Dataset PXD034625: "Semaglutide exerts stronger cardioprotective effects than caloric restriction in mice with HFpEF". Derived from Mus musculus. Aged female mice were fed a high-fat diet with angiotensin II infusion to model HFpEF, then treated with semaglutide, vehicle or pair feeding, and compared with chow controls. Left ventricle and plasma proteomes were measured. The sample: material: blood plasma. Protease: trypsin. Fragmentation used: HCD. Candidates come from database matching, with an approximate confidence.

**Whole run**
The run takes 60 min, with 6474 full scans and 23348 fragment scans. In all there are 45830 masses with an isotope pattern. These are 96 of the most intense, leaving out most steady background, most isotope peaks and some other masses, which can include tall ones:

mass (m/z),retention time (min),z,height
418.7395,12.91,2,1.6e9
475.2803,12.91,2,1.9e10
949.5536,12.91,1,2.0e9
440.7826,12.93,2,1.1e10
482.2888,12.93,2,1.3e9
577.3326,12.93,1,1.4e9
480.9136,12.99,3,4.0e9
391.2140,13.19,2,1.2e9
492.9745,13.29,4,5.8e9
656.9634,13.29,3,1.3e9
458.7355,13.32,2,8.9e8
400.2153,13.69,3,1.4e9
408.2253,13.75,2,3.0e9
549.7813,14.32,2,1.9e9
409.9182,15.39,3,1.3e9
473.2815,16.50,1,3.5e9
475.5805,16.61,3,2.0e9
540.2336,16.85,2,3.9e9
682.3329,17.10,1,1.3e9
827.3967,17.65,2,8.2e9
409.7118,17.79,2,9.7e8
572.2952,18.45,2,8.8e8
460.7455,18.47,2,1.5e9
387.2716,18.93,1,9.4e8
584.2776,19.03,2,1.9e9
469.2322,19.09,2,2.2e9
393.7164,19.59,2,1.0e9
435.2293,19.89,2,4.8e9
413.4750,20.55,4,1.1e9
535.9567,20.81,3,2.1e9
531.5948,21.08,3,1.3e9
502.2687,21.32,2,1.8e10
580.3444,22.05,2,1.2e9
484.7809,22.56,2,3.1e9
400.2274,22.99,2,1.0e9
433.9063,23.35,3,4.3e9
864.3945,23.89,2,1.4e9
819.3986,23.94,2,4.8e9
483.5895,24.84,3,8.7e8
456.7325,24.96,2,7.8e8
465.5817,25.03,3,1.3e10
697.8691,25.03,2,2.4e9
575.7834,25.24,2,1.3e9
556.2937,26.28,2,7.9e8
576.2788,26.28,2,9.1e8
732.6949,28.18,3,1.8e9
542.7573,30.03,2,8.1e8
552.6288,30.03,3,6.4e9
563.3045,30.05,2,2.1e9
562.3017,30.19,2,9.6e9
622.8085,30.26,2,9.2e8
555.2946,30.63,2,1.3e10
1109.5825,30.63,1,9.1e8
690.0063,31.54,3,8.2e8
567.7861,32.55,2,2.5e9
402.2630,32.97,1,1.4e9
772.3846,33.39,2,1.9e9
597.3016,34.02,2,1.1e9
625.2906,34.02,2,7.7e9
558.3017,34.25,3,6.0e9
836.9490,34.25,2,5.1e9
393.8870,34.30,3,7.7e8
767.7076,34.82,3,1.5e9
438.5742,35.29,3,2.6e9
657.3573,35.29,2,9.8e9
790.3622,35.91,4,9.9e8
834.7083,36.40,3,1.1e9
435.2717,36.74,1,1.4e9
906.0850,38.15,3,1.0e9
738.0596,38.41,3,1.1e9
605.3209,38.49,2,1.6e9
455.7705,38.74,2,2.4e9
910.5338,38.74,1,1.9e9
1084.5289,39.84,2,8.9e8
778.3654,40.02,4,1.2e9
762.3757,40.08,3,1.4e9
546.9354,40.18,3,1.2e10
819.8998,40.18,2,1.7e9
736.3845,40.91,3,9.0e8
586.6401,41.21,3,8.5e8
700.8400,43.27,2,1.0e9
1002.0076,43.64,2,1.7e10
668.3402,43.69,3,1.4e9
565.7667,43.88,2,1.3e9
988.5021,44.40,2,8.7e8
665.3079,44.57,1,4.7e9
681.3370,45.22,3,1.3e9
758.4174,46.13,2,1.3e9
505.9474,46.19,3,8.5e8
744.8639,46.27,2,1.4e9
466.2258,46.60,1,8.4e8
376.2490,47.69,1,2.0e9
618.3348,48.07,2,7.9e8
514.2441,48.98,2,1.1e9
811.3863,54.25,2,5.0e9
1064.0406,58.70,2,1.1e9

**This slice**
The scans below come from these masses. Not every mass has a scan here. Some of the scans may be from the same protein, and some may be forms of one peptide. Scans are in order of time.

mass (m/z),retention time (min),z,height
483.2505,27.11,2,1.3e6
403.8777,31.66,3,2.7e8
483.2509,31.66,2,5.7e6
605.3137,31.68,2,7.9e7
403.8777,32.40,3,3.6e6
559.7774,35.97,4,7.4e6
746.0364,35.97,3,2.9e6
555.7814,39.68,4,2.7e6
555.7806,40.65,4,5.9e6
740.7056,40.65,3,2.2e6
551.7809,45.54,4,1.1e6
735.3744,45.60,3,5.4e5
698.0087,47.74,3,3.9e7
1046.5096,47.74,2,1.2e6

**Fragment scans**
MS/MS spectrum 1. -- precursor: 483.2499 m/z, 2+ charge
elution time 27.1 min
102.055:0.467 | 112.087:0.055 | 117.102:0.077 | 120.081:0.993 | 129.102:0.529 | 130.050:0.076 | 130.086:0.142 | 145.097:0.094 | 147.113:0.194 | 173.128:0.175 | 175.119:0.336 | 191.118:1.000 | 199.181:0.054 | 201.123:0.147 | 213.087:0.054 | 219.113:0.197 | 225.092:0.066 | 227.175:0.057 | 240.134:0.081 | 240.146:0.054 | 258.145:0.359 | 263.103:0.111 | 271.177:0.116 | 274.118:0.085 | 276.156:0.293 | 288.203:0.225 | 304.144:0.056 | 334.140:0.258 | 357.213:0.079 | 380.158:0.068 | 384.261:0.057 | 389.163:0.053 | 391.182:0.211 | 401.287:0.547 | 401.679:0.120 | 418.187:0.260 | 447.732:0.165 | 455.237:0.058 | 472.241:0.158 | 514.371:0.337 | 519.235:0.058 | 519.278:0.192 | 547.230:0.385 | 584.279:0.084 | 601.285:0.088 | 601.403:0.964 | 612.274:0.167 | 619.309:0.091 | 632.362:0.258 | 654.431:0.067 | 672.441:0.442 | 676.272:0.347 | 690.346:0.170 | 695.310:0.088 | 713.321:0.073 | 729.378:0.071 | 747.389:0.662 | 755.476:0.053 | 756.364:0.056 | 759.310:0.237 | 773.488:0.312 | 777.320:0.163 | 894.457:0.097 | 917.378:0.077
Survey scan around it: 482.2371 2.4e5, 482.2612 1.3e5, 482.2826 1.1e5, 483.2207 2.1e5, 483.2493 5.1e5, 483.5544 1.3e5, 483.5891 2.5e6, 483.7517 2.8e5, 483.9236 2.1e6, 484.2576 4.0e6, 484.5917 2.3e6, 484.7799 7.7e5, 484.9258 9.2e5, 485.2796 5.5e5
Top hit: AFDLKDEK (prob. 0.99)
Peak assignments: 102.055 Imm-E, 120.081 Imm-F, 129.102 y1-H2O, 130.086 y1-NH3, 147.113 y1, 191.118 a2, 219.113 b2, 258.145 y2-H2O, 276.156 y2, 334.140 b3, 357.213 internal DLK, 391.182 y3, 447.732 y7++, 472.241 internal DLKD, 519.278 y4, 632.362 y5, 690.346 b6, 729.378 y6-H2O, 747.389 y6, 894.457 y7

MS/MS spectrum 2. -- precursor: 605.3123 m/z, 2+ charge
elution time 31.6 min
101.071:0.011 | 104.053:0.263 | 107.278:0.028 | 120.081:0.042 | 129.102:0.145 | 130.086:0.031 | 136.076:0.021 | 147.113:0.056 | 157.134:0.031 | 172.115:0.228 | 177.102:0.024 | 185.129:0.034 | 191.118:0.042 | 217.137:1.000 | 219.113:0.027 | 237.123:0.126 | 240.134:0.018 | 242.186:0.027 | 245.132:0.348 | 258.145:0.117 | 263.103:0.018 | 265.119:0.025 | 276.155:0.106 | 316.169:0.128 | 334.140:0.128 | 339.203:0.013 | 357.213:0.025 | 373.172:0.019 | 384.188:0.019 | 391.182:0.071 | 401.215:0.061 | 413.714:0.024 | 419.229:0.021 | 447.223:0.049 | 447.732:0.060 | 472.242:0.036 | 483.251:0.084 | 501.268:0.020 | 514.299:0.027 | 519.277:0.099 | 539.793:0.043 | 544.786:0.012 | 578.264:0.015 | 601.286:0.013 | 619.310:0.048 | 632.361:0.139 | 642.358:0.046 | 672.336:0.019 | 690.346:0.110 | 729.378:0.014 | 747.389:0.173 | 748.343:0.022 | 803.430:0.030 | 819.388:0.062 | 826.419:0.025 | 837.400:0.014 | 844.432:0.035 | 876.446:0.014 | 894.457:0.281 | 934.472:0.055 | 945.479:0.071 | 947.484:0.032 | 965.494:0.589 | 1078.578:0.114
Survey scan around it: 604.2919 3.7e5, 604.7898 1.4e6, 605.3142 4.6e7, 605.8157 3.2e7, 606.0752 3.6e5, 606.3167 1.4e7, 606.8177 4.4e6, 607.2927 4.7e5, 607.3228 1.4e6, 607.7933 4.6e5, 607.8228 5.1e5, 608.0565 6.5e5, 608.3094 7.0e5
Against scan 1, the neutral mass is about 244.12 Da heavier. Recurring here: that scan's y1, y2, y3, y4, y5, y6, y7 and y7++. Moved by the same mass: that scan's b3 to 578.264 (b5 here), b6 to 934.472 (b8 here).
Top hit: MLAFDLKDEK (prob. 0.99)
Peak assignments: 104.053 Imm-M, 120.081 Imm-F, 129.102 y1-H2O, 130.086 y1-NH3, 147.113 y1, 157.134 internal LA-CO, 185.129 internal LA, 191.118 internal AF-CO, 217.137 a2, 219.113 internal AF, 242.186 internal LK, 245.132 b2, 258.145 y2-H2O, 263.103 internal FD, 276.155 y2, 316.169 b3, 334.140 internal AFD, 357.213 internal DLK, 373.172 y3-H2O, 391.182 y3, 447.223 internal LAFD, 447.732 y7++, 472.242 internal DLKD, 483.251 y8++, 501.268 y4-H2O, 519.277 y4, 539.793 y9++, 578.264 b5, 632.361 y5, 729.378 y6-H2O, 747.389 y6, 876.446 y7-H2O, 894.457 y7, 934.472 b8, 947.484 y8-H2O, 965.494 y8, 1078.578 y9

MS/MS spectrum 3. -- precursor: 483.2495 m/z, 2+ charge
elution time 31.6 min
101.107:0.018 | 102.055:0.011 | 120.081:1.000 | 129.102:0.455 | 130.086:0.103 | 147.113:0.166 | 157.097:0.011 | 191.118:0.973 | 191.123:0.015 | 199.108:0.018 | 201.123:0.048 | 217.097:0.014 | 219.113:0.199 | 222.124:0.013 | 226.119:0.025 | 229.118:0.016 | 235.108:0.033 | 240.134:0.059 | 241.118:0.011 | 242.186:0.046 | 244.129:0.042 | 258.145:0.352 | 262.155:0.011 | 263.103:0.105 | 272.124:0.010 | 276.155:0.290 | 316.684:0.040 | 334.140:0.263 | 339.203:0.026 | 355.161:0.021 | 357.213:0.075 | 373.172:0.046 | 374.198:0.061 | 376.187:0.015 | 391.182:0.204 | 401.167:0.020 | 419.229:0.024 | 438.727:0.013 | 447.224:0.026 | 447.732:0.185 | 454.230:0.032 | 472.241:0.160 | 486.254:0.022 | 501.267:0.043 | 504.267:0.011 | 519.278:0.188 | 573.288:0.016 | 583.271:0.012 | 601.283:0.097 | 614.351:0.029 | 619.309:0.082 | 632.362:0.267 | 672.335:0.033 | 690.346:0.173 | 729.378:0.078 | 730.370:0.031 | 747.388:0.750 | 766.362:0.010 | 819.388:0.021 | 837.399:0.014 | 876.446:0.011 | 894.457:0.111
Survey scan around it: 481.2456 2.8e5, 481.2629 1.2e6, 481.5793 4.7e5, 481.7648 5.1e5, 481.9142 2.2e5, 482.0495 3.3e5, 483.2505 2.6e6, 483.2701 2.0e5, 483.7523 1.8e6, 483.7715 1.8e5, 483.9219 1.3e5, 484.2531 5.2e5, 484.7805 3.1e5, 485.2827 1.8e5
The same precursor as scan 1, but 5 min later. Shared peaks include scan 1's y1, y2, y3, y4, y5, y6, y7 and y7++.
Top hit: AFDLKDEK (prob. 0.99)
Peak assignments: 101.107 Imm-K, 102.055 Imm-E, 120.081 Imm-F, 129.102 y1-H2O, 130.086 y1-NH3, 147.113 y1, 191.118 a2, 201.123 internal DL-CO, 219.113 b2, 229.118 internal DL, 235.108 internal FD-CO, 242.186 internal LK, 244.129 internal KD, 258.145 y2-H2O, 263.103 internal FD, 276.155 y2, 316.684 y5++, 334.140 b3, 357.213 internal DLK, 373.172 y3-H2O, 374.198 y6++, 376.187 internal FDL, 391.182 y3, 419.229 a4, 438.727 y7-H2O++, 447.224 b4, 447.732 y7++, 472.241 internal DLKD, 486.254 internal LKDE, 501.267 y4-H2O, 519.278 y4, 614.351 y5-H2O, 632.362 y5, 672.335 b6-H2O, 690.346 b6, 729.378 y6-H2O, 747.388 y6, 819.388 b7, 876.446 y7-H2O, 894.457 y7

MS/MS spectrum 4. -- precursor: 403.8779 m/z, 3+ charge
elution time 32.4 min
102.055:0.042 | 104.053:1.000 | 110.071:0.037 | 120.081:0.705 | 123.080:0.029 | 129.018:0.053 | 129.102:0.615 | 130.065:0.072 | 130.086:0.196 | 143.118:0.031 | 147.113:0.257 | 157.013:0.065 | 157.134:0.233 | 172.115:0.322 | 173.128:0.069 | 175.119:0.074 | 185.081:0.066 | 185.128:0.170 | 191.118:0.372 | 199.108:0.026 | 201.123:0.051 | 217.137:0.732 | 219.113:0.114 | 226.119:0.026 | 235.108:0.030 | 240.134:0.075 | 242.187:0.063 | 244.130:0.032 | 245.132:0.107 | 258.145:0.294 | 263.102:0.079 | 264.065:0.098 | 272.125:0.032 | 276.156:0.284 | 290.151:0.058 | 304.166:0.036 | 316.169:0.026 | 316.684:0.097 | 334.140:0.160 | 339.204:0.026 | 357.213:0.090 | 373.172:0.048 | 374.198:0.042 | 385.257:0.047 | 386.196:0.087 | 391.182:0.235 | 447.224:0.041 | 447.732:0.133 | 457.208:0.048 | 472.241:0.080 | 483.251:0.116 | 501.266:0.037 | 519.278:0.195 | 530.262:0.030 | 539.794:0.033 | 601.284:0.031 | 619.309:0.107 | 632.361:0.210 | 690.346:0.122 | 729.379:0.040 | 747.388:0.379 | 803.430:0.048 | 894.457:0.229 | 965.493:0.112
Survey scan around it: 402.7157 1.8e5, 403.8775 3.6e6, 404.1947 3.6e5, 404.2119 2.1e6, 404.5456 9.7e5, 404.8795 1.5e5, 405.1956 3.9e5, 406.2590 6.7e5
The same neutral mass as scan 2, at another charge. Shared peaks include that scan's y4, y5, y6, y7, y7++, y8, y8++ and y9++.
Top hit: MLAFDLKDEK (prob. 0.99)
Peak assignments: 102.055 Imm-E, 104.053 Imm-M, 120.081 Imm-F, 129.102 y1-H2O, 130.086 y1-NH3, 147.113 y1, 157.134 internal LA-CO, 185.128 internal LA, 191.118 internal AF-CO, 217.137 a2, 219.113 internal AF, 235.108 internal FD-CO, 242.187 internal LK, 244.130 internal KD, 245.132 b2, 258.145 y2-H2O, 263.102 internal FD, 276.156 y2, 316.169 b3, 316.684 y5++, 334.140 internal AFD, 357.213 internal DLK, 373.172 y3-H2O, 374.198 y6++, 391.182 y3, 447.224 internal LAFD, 447.732 y7++, 472.241 internal DLKD, 483.251 y8++, 501.266 y4-H2O, 519.278 y4, 539.794 y9++, 632.361 y5, 729.379 y6-H2O, 747.388 y6, 894.457 y7, 965.493 y8

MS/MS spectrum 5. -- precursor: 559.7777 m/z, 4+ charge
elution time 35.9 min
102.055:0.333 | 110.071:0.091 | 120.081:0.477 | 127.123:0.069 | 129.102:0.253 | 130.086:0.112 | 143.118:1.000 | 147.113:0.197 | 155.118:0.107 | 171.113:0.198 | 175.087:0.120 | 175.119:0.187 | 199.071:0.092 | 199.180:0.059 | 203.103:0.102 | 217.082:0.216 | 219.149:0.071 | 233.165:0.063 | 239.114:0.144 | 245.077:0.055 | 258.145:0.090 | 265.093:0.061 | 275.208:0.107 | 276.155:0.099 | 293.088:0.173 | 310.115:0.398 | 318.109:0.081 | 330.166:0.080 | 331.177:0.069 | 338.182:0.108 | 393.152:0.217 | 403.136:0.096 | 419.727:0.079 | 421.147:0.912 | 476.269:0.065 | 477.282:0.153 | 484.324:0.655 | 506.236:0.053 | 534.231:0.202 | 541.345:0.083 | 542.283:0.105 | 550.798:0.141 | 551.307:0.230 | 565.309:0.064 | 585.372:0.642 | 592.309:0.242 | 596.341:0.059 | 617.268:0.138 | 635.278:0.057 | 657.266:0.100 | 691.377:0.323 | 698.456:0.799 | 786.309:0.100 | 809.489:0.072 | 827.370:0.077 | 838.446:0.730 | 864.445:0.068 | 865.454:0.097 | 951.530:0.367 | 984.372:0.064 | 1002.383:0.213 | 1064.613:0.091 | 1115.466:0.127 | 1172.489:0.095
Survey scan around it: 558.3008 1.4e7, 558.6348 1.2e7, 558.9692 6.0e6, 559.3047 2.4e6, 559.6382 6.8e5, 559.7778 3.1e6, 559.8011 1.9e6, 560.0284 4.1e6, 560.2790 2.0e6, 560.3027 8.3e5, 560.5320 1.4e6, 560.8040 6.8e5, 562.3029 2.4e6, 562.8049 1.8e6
Top hit: AVTHVGM[+15.9949]DESEIIFVDW[+15.9949]KK (prob. 0.90)
Peak assignments: 102.055 Imm-E, 110.071 Imm-H, 120.081 Imm-F, 129.102 y1-H2O, 130.086 y1-NH3, 143.118 a2, 147.113 y1, 171.113 b2, 275.208 y2, 330.166 internal SEI, 338.182 internal VTH, 419.727 y6++, 476.269 y7++, 477.282 y3, 565.309 b6, 592.309 y4, 691.377 y5, 827.370 b8, 838.446 y6, 951.530 y7, 1064.613 y8, 1172.489 b11

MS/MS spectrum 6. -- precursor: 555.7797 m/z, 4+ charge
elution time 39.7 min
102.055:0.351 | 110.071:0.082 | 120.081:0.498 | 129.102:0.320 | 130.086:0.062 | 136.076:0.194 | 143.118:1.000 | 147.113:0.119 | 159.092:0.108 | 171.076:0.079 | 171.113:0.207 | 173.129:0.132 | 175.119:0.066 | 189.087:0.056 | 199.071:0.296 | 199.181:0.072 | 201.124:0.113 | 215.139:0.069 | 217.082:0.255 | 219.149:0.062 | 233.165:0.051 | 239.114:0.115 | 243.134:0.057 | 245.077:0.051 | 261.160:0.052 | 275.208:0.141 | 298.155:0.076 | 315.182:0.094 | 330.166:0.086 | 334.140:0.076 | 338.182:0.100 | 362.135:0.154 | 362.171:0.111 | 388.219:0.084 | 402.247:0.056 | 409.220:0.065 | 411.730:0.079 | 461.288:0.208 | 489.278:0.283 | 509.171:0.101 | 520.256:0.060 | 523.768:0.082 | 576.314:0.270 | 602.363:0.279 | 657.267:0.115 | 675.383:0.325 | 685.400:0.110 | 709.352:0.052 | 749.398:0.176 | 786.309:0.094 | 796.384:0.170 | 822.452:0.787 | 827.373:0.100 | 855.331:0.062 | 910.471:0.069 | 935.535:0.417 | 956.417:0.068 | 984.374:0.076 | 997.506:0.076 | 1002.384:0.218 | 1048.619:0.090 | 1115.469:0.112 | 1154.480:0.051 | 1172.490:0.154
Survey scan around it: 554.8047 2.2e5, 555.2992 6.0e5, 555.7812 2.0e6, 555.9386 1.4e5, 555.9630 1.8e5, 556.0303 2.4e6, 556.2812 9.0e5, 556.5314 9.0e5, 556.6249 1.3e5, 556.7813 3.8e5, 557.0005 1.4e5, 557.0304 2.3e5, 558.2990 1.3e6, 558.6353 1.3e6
Relative to scan 5, the neutral mass is about 15.99 Da lighter. The peaks in common include that scan's b2, b8, b11, y1 and y2. Moved by the same mass, divided by the ion's charge: scan 5's y3 to 461.288, y4 to 576.314, y5 to 675.383, y6 to 822.452, y6++ to 411.730.
Top hit: AVTHVGM[+15.9949]DESEIIFVDWKK (prob. 0.99)
Peak assignments: 102.055 Imm-E, 110.071 Imm-H, 120.081 Imm-F, 129.102 y1-H2O, 130.086 y1-NH3, 143.118 a2, 147.113 y1, 159.092 Imm-W, 171.113 b2, 173.129 internal VT-CO, 189.087 internal ES-CO, 199.071 internal ES-H2O, 201.124 internal VT, 215.139 internal EI-CO, 217.082 internal ES, 233.165 internal IF-CO, 239.114 internal TH, 243.134 internal EI, 245.077 internal DE, 261.160 internal IF, 275.208 y2, 315.182 internal WK, 330.166 internal SEI, 338.182 internal VTH, 362.171 internal FVD, 409.220 b4, 411.730 y6++, 461.288 y3, 576.314 y4, 675.383 y5, 822.452 y6, 827.373 b8, 935.535 y7, 956.417 b9, 1048.619 y8, 1154.480 b11-H2O, 1172.490 b11

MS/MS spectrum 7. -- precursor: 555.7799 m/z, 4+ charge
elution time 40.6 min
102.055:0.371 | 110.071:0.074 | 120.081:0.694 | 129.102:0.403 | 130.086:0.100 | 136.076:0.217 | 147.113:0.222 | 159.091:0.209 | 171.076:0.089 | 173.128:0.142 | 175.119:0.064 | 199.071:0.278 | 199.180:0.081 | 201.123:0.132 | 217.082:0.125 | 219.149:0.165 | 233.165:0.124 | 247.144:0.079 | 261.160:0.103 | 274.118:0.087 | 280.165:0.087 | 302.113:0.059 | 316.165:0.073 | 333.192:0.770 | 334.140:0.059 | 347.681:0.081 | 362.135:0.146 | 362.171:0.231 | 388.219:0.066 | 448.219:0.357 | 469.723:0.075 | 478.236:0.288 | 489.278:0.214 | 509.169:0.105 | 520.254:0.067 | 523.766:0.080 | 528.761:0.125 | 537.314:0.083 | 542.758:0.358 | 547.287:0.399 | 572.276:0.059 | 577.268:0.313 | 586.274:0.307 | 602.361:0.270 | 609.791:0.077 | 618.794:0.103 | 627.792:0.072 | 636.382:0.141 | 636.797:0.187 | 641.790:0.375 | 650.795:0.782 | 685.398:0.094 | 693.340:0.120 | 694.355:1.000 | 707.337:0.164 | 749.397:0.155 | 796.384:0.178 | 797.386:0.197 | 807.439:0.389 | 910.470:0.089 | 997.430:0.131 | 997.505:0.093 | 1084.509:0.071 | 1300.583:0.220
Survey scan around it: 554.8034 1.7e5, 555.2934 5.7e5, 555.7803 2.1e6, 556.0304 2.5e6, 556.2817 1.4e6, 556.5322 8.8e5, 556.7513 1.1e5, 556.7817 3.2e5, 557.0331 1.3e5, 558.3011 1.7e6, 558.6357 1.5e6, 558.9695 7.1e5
Top hit: KAVTHVGM[+15.9949]DESEIIFVDWK (prob. 0.99)
Peak assignments: 102.055 Imm-E, 110.071 Imm-H, 120.081 Imm-F, 129.102 y1-H2O, 130.086 y1-NH3, 147.113 y1, 159.091 Imm-W, 173.128 internal VT-CO, 199.071 internal ES-H2O, 201.123 internal VT, 217.082 internal ES, 219.149 internal FV-CO, 233.165 internal IF-CO, 247.144 internal FV, 261.160 internal IF, 274.118 internal DW-CO, 302.113 internal DW, 316.165 y2-NH3, 333.192 y2, 347.681 y5++, 362.171 b10+++, 448.219 y3, 469.723 b9-NH3++, 478.236 b9++, 537.314 b5, 542.758 b10++, 547.287 y4, 577.268 b11-H2O++, 586.274 b11++, 636.382 b6, 641.790 b12-H2O++, 650.795 b12++, 694.355 y5, 707.337 b13++, 807.439 y6, 1084.509 b10, 1300.583 b12

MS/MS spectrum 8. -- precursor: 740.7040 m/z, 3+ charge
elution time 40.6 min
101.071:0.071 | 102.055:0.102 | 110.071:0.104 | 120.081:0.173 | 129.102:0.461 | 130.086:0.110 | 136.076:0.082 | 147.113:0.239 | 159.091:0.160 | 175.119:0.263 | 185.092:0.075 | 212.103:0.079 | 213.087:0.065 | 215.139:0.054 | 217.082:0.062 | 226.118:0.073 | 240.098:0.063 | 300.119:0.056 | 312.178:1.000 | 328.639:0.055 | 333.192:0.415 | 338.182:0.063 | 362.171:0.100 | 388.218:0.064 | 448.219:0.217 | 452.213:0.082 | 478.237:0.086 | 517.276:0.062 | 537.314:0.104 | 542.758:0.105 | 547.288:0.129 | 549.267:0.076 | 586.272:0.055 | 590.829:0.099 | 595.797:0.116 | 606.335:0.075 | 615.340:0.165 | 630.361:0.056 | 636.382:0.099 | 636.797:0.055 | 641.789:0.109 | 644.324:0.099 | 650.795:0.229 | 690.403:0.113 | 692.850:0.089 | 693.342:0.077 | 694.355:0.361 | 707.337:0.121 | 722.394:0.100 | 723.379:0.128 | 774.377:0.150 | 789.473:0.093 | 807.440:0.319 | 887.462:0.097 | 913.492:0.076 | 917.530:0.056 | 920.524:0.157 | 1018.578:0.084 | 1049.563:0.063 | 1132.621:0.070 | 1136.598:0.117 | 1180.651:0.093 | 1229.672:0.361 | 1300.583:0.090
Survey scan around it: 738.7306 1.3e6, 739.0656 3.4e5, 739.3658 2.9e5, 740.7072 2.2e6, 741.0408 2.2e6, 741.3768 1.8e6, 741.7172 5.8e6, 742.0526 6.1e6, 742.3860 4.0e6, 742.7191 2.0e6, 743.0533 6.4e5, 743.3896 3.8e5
The same neutral mass as scan 7, at another charge and at about the same time. The peaks in common include scan 7's b12++, b13++, y1, y2, y3, y4, y5 and y6.
Top hit: KAVTHVGM[+15.9949]DESEIIFVDWK (prob. 0.99)
Peak assignments: 102.055 Imm-E, 110.071 Imm-H, 120.081 Imm-F, 129.102 y1-H2O, 130.086 y1-NH3, 147.113 y1, 159.091 Imm-W, 217.082 internal ES, 333.192 y2, 338.182 internal VTH, 362.171 internal FVD, 448.219 y3, 478.237 b9++, 537.314 b5, 542.758 b10++, 547.288 y4, 586.272 b11++, 636.382 b6, 641.789 b12-H2O++, 650.795 b12++, 694.355 y5, 707.337 b13++, 807.440 y6, 920.524 y7, 1049.563 y8, 1136.598 y9, 1300.583 b12

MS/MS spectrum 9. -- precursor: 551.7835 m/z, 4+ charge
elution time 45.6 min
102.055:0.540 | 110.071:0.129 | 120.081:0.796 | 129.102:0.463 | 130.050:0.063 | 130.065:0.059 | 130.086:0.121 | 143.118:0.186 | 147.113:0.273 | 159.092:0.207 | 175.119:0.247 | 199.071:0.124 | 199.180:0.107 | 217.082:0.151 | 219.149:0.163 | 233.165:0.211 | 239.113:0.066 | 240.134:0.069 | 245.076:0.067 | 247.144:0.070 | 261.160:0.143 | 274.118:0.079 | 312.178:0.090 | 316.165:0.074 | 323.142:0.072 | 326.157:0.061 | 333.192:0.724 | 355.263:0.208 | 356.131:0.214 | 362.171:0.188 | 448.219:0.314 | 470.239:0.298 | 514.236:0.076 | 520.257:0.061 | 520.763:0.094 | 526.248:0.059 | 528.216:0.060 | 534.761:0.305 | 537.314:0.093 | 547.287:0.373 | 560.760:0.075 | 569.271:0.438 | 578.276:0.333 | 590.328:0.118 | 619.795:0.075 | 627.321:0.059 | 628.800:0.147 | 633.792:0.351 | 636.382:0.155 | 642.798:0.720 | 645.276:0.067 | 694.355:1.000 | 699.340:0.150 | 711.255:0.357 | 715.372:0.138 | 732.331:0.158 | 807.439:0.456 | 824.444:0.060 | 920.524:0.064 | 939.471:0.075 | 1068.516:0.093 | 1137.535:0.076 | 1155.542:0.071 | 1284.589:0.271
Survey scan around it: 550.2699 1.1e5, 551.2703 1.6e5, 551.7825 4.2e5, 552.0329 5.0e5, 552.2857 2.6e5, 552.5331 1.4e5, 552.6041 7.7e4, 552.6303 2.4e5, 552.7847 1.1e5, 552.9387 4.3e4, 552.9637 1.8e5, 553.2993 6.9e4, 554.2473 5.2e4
Relative to scan 8, this peptide measures about 15.99 Da lighter. The peaks in common include that scan's b6, y1, y2, y3, y4, y5, y6 and y7. Shifted by that mass, divided by the ion's charge: that scan's b9++ to 470.239, b10++ to 534.761, b11++ to 578.276, b12 to 1284.589, b12++ to 642.798.
Top hit: KAVTHVGMDESEIIFVDWK (prob. 0.99)
Peak assignments: 102.055 Imm-E, 110.071 Imm-H, 120.081 Imm-F, 129.102 y1-H2O, 130.086 y1-NH3, 147.113 y1, 159.092 Imm-W, 199.071 internal ES-H2O, 217.082 internal ES, 219.149 internal FV-CO, 233.165 internal IF-CO, 239.113 internal TH, 245.076 internal DE, 247.144 internal FV, 261.160 internal IF, 316.165 y2-NH3, 333.192 y2, 362.171 internal FVD, 448.219 y3, 470.239 b9++, 526.248 b10-NH3++, 534.761 b10++, 537.314 b5, 547.287 y4, 569.271 b11-H2O++, 578.276 b11++, 633.792 b12-H2O++, 636.382 b6, 642.798 b12++, 694.355 y5, 699.340 b13++, 807.439 y6, 824.444 b8, 920.524 y7, 939.471 b9, 1068.516 b10, 1137.535 b11-H2O, 1155.542 b11, 1284.589 b12

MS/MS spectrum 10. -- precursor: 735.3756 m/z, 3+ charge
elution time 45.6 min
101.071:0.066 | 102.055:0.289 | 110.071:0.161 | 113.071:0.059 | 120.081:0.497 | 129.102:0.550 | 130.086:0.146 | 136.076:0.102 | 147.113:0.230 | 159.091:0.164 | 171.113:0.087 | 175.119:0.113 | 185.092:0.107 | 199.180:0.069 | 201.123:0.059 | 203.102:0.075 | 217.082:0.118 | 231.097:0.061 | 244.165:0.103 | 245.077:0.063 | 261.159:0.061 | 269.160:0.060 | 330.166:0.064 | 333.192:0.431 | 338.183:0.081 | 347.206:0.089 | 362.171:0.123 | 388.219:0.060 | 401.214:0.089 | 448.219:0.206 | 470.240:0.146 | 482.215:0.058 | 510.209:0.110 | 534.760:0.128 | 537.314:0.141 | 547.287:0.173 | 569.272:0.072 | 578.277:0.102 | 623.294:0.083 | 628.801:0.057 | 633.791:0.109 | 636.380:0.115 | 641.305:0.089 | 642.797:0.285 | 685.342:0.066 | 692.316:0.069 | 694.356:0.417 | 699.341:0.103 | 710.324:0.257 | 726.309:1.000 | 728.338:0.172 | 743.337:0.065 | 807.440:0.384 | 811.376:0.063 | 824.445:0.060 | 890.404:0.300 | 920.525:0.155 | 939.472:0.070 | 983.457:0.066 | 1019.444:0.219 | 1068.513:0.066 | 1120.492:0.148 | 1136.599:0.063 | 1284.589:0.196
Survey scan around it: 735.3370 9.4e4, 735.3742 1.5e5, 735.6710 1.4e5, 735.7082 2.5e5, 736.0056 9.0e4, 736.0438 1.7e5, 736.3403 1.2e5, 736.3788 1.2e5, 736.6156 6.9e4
The same neutral mass as scan 9, in a different charge state and at about the same time. The peaks in common include that scan's b13++, y1, y2, y3, y4, y5, y6 and y7.
Top hit: KAVTHVGMDESEIIFVDWK (prob. 0.99)
Peak assignments: 102.055 Imm-E, 110.071 Imm-H, 120.081 Imm-F, 129.102 y1-H2O, 130.086 y1-NH3, 147.113 y1, 159.091 Imm-W, 171.113 internal AV, 201.123 internal VT, 217.082 internal ES, 245.077 internal DE, 261.159 internal IF, 269.160 b5++, 330.166 internal SEI, 333.192 y2, 338.183 internal VTH, 347.206 b7++, 362.171 internal FVD, 448.219 y3, 470.240 b9++, 534.760 b10++, 537.314 b5, 547.287 y4, 569.272 b11-H2O++, 578.277 b11++, 633.791 b12-H2O++, 636.380 b6, 642.797 b12++, 694.356 y5, 699.341 b13++, 807.440 y6, 824.445 b8, 920.525 y7, 939.472 b9, 1068.513 b10, 1136.599 y9, 1284.589 b12

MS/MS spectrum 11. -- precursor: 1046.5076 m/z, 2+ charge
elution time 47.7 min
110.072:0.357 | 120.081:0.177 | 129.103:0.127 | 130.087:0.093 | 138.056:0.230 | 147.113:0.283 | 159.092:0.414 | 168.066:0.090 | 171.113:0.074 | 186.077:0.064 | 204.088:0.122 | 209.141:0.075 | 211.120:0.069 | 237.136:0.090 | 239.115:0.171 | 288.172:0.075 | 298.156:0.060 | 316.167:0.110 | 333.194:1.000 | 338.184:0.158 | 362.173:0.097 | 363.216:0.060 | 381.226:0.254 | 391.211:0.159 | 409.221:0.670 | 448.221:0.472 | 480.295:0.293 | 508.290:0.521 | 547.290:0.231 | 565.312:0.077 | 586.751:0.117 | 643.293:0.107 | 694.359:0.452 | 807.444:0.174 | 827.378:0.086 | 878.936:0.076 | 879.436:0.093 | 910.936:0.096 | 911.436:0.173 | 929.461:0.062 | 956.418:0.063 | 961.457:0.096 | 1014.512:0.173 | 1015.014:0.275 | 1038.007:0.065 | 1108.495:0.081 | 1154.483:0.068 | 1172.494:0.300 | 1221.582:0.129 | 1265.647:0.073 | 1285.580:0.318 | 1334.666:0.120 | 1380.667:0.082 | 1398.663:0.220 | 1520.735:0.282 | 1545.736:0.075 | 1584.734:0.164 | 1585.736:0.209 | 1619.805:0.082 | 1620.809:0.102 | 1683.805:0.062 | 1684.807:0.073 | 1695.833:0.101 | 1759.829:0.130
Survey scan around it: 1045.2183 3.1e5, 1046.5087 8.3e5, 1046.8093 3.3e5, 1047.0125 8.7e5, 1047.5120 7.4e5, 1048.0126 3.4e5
Compared with scan 6, the neutral mass is about 128.09 Da lighter. Recurring here: scan 6's b2, b4, b8, b9, b11 and y1. Shifted by that mass: that scan's y3 to 333.194 (y2 here), y4 to 448.221 (y3 here), y5 to 547.290 (y4 here), y6 to 694.359 (y5 here), y7 to 807.444 (y6 here).
Top hit: AVTHVGM[+15.9949]DESEIIFVDWK (prob. 0.99)
Peak assignments: 110.072 Imm-H, 120.081 Imm-F, 129.103 y1-H2O, 130.087 y1-NH3, 147.113 y1, 159.092 Imm-W, 171.113 b2, 209.141 internal HV-CO, 211.120 internal TH-CO, 237.136 internal HV, 239.115 internal TH, 316.167 y2-NH3, 333.194 y2, 338.184 internal VTH, 362.173 internal FVD, 381.226 a4, 391.211 b4-H2O, 409.221 b4, 448.221 y3, 480.295 a5, 508.290 b5, 547.290 y4, 565.312 b6, 586.751 b11++, 643.293 b12++, 694.359 y5, 807.444 y6, 827.378 b8, 878.936 y15-CH4SO++, 879.436 y15-CH4SO++ isotope, 910.936 y15++, 911.436 y15++ isotope, 929.461 y16-CH4SO++, 956.418 b9, 961.457 y16++, 1014.512 prec-CH4SO++, 1015.014 prec-CH4SO++ isotope, 1038.007 prec-NH3++, 1108.495 b11-CH4SO, 1154.483 b11-H2O, 1172.494 b11, 1221.582 b12-CH4SO, 1265.647 y10, 1285.580 b12, 1334.666 b13-CH4SO, 1380.667 y11, 1398.663 b13, 1520.735 y13-CH4SO, 1545.736 b14, 1584.734 y13, 1585.736 y13 isotope, 1619.805 y14-CH4SO, 1620.809 y14-CH4SO isotope, 1683.805 y14, 1684.807 y14 isotope, 1695.833 b16-CH4SO, 1759.829 b16

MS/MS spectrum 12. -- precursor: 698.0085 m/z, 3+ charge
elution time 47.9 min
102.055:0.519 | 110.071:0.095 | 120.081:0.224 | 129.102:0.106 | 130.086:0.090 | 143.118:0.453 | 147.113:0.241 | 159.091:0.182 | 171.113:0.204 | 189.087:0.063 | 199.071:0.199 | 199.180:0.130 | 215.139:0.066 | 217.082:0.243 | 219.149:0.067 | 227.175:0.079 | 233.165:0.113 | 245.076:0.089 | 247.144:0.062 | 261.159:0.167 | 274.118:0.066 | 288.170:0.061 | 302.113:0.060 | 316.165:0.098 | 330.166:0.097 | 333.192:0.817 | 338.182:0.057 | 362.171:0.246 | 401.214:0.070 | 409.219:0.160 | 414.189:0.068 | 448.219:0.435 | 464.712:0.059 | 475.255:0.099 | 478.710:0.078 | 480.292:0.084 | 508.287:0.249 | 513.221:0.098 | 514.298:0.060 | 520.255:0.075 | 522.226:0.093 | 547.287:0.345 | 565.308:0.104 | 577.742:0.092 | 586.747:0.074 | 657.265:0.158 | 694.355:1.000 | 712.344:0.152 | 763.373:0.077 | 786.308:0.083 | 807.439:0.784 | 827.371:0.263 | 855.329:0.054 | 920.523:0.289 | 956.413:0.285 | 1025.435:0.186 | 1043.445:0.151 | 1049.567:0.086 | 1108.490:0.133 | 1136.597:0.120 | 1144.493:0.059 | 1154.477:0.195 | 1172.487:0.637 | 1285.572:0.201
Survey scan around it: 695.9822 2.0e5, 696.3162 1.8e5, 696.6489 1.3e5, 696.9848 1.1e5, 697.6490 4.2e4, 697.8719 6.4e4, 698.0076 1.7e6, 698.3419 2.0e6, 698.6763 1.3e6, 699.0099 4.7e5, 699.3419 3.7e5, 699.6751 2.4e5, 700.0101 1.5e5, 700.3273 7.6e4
The same neutral mass as scan 11, in a different charge state and at about the same time. Shared peaks include scan 11's b11++, b12, y1, y2, y3, y4, y5 and y6.
Top hit: AVTHVGM[+15.9949]DESEIIFVDWK (prob. 0.99)
Peak assignments: 102.055 Imm-E, 110.071 Imm-H, 120.081 Imm-F, 129.102 y1-H2O, 130.086 y1-NH3, 143.118 a2, 147.113 y1, 159.091 Imm-W, 171.113 b2, 189.087 internal ES-CO, 199.071 internal ES-H2O, 199.180 internal II-CO, 217.082 internal ES, 219.149 internal FV-CO, 227.175 internal II, 233.165 internal IF-CO, 245.076 internal DE, 247.144 internal FV, 261.159 internal IF, 274.118 internal DW-CO, 302.113 internal DW, 316.165 y2-NH3, 330.166 internal SEI, 333.192 y2, 338.182 internal VTH, 362.171 internal FVD, 409.219 b4, 414.189 b8++, 448.219 y3, 475.255 internal IFVD, 478.710 b9++, 480.292 a5, 508.287 b5, 513.221 b10-H2O++, 522.226 b10++, 547.287 y4, 565.308 b6, 577.742 b11-H2O++, 586.747 b11++, 694.355 y5, 712.344 b7, 763.373 b8-CH4SO, 807.439 y6, 827.371 b8, 920.523 y7, 956.413 b9, 1025.435 b10-H2O, 1043.445 b10, 1049.567 y8, 1108.490 b11-CH4SO, 1136.597 y9, 1144.493 a11, 1154.477 b11-H2O, 1172.487 b11, 1285.572 b12

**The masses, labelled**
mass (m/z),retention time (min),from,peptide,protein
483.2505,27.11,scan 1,AFDLKDEK,Orm1 (or a close relative)
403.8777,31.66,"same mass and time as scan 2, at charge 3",MLAFDLKDEK,Orm1 (or a close relative)
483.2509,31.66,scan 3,AFDLKDEK,Orm1 (or a close relative)
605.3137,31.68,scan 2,MLAFDLKDEK,Orm1 (or a close relative)
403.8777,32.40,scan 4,MLAFDLKDEK,Orm1 (or a close relative)
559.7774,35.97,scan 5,AVTHVGM[+15.9949]DESEIIFVDW[+15.9949]KK,Orm1 (or a close relative)
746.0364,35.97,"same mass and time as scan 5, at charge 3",AVTHVGM[+15.9949]DESEIIFVDW[+15.9949]KK,Orm1 (or a close relative)
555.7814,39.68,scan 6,AVTHVGM[+15.9949]DESEIIFVDWKK,Orm1 (or a close relative)
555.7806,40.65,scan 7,KAVTHVGM[+15.9949]DESEIIFVDWK,Orm1 (or a close relative)
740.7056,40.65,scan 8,KAVTHVGM[+15.9949]DESEIIFVDWK,Orm1 (or a close relative)
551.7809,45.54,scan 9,KAVTHVGMDESEIIFVDWK,Orm1 (or a close relative)
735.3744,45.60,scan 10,KAVTHVGMDESEIIFVDWK,Orm1 (or a close relative)
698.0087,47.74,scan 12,AVTHVGM[+15.9949]DESEIIFVDWK,Orm1 (or a close relative)
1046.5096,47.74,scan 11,AVTHVGM[+15.9949]DESEIIFVDWK,Orm1 (or a close relative)

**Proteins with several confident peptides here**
- Scans 1, 2, 3, 4, 5, 6, 7, 8, 9, 10, 11 and 12: 5 peptides of Alpha-1-acid glycoprotein 1 (Orm1, Q60590). These scans cover residues 130-139 and 162-181 of its 207 residues. Each could also come from a close relative.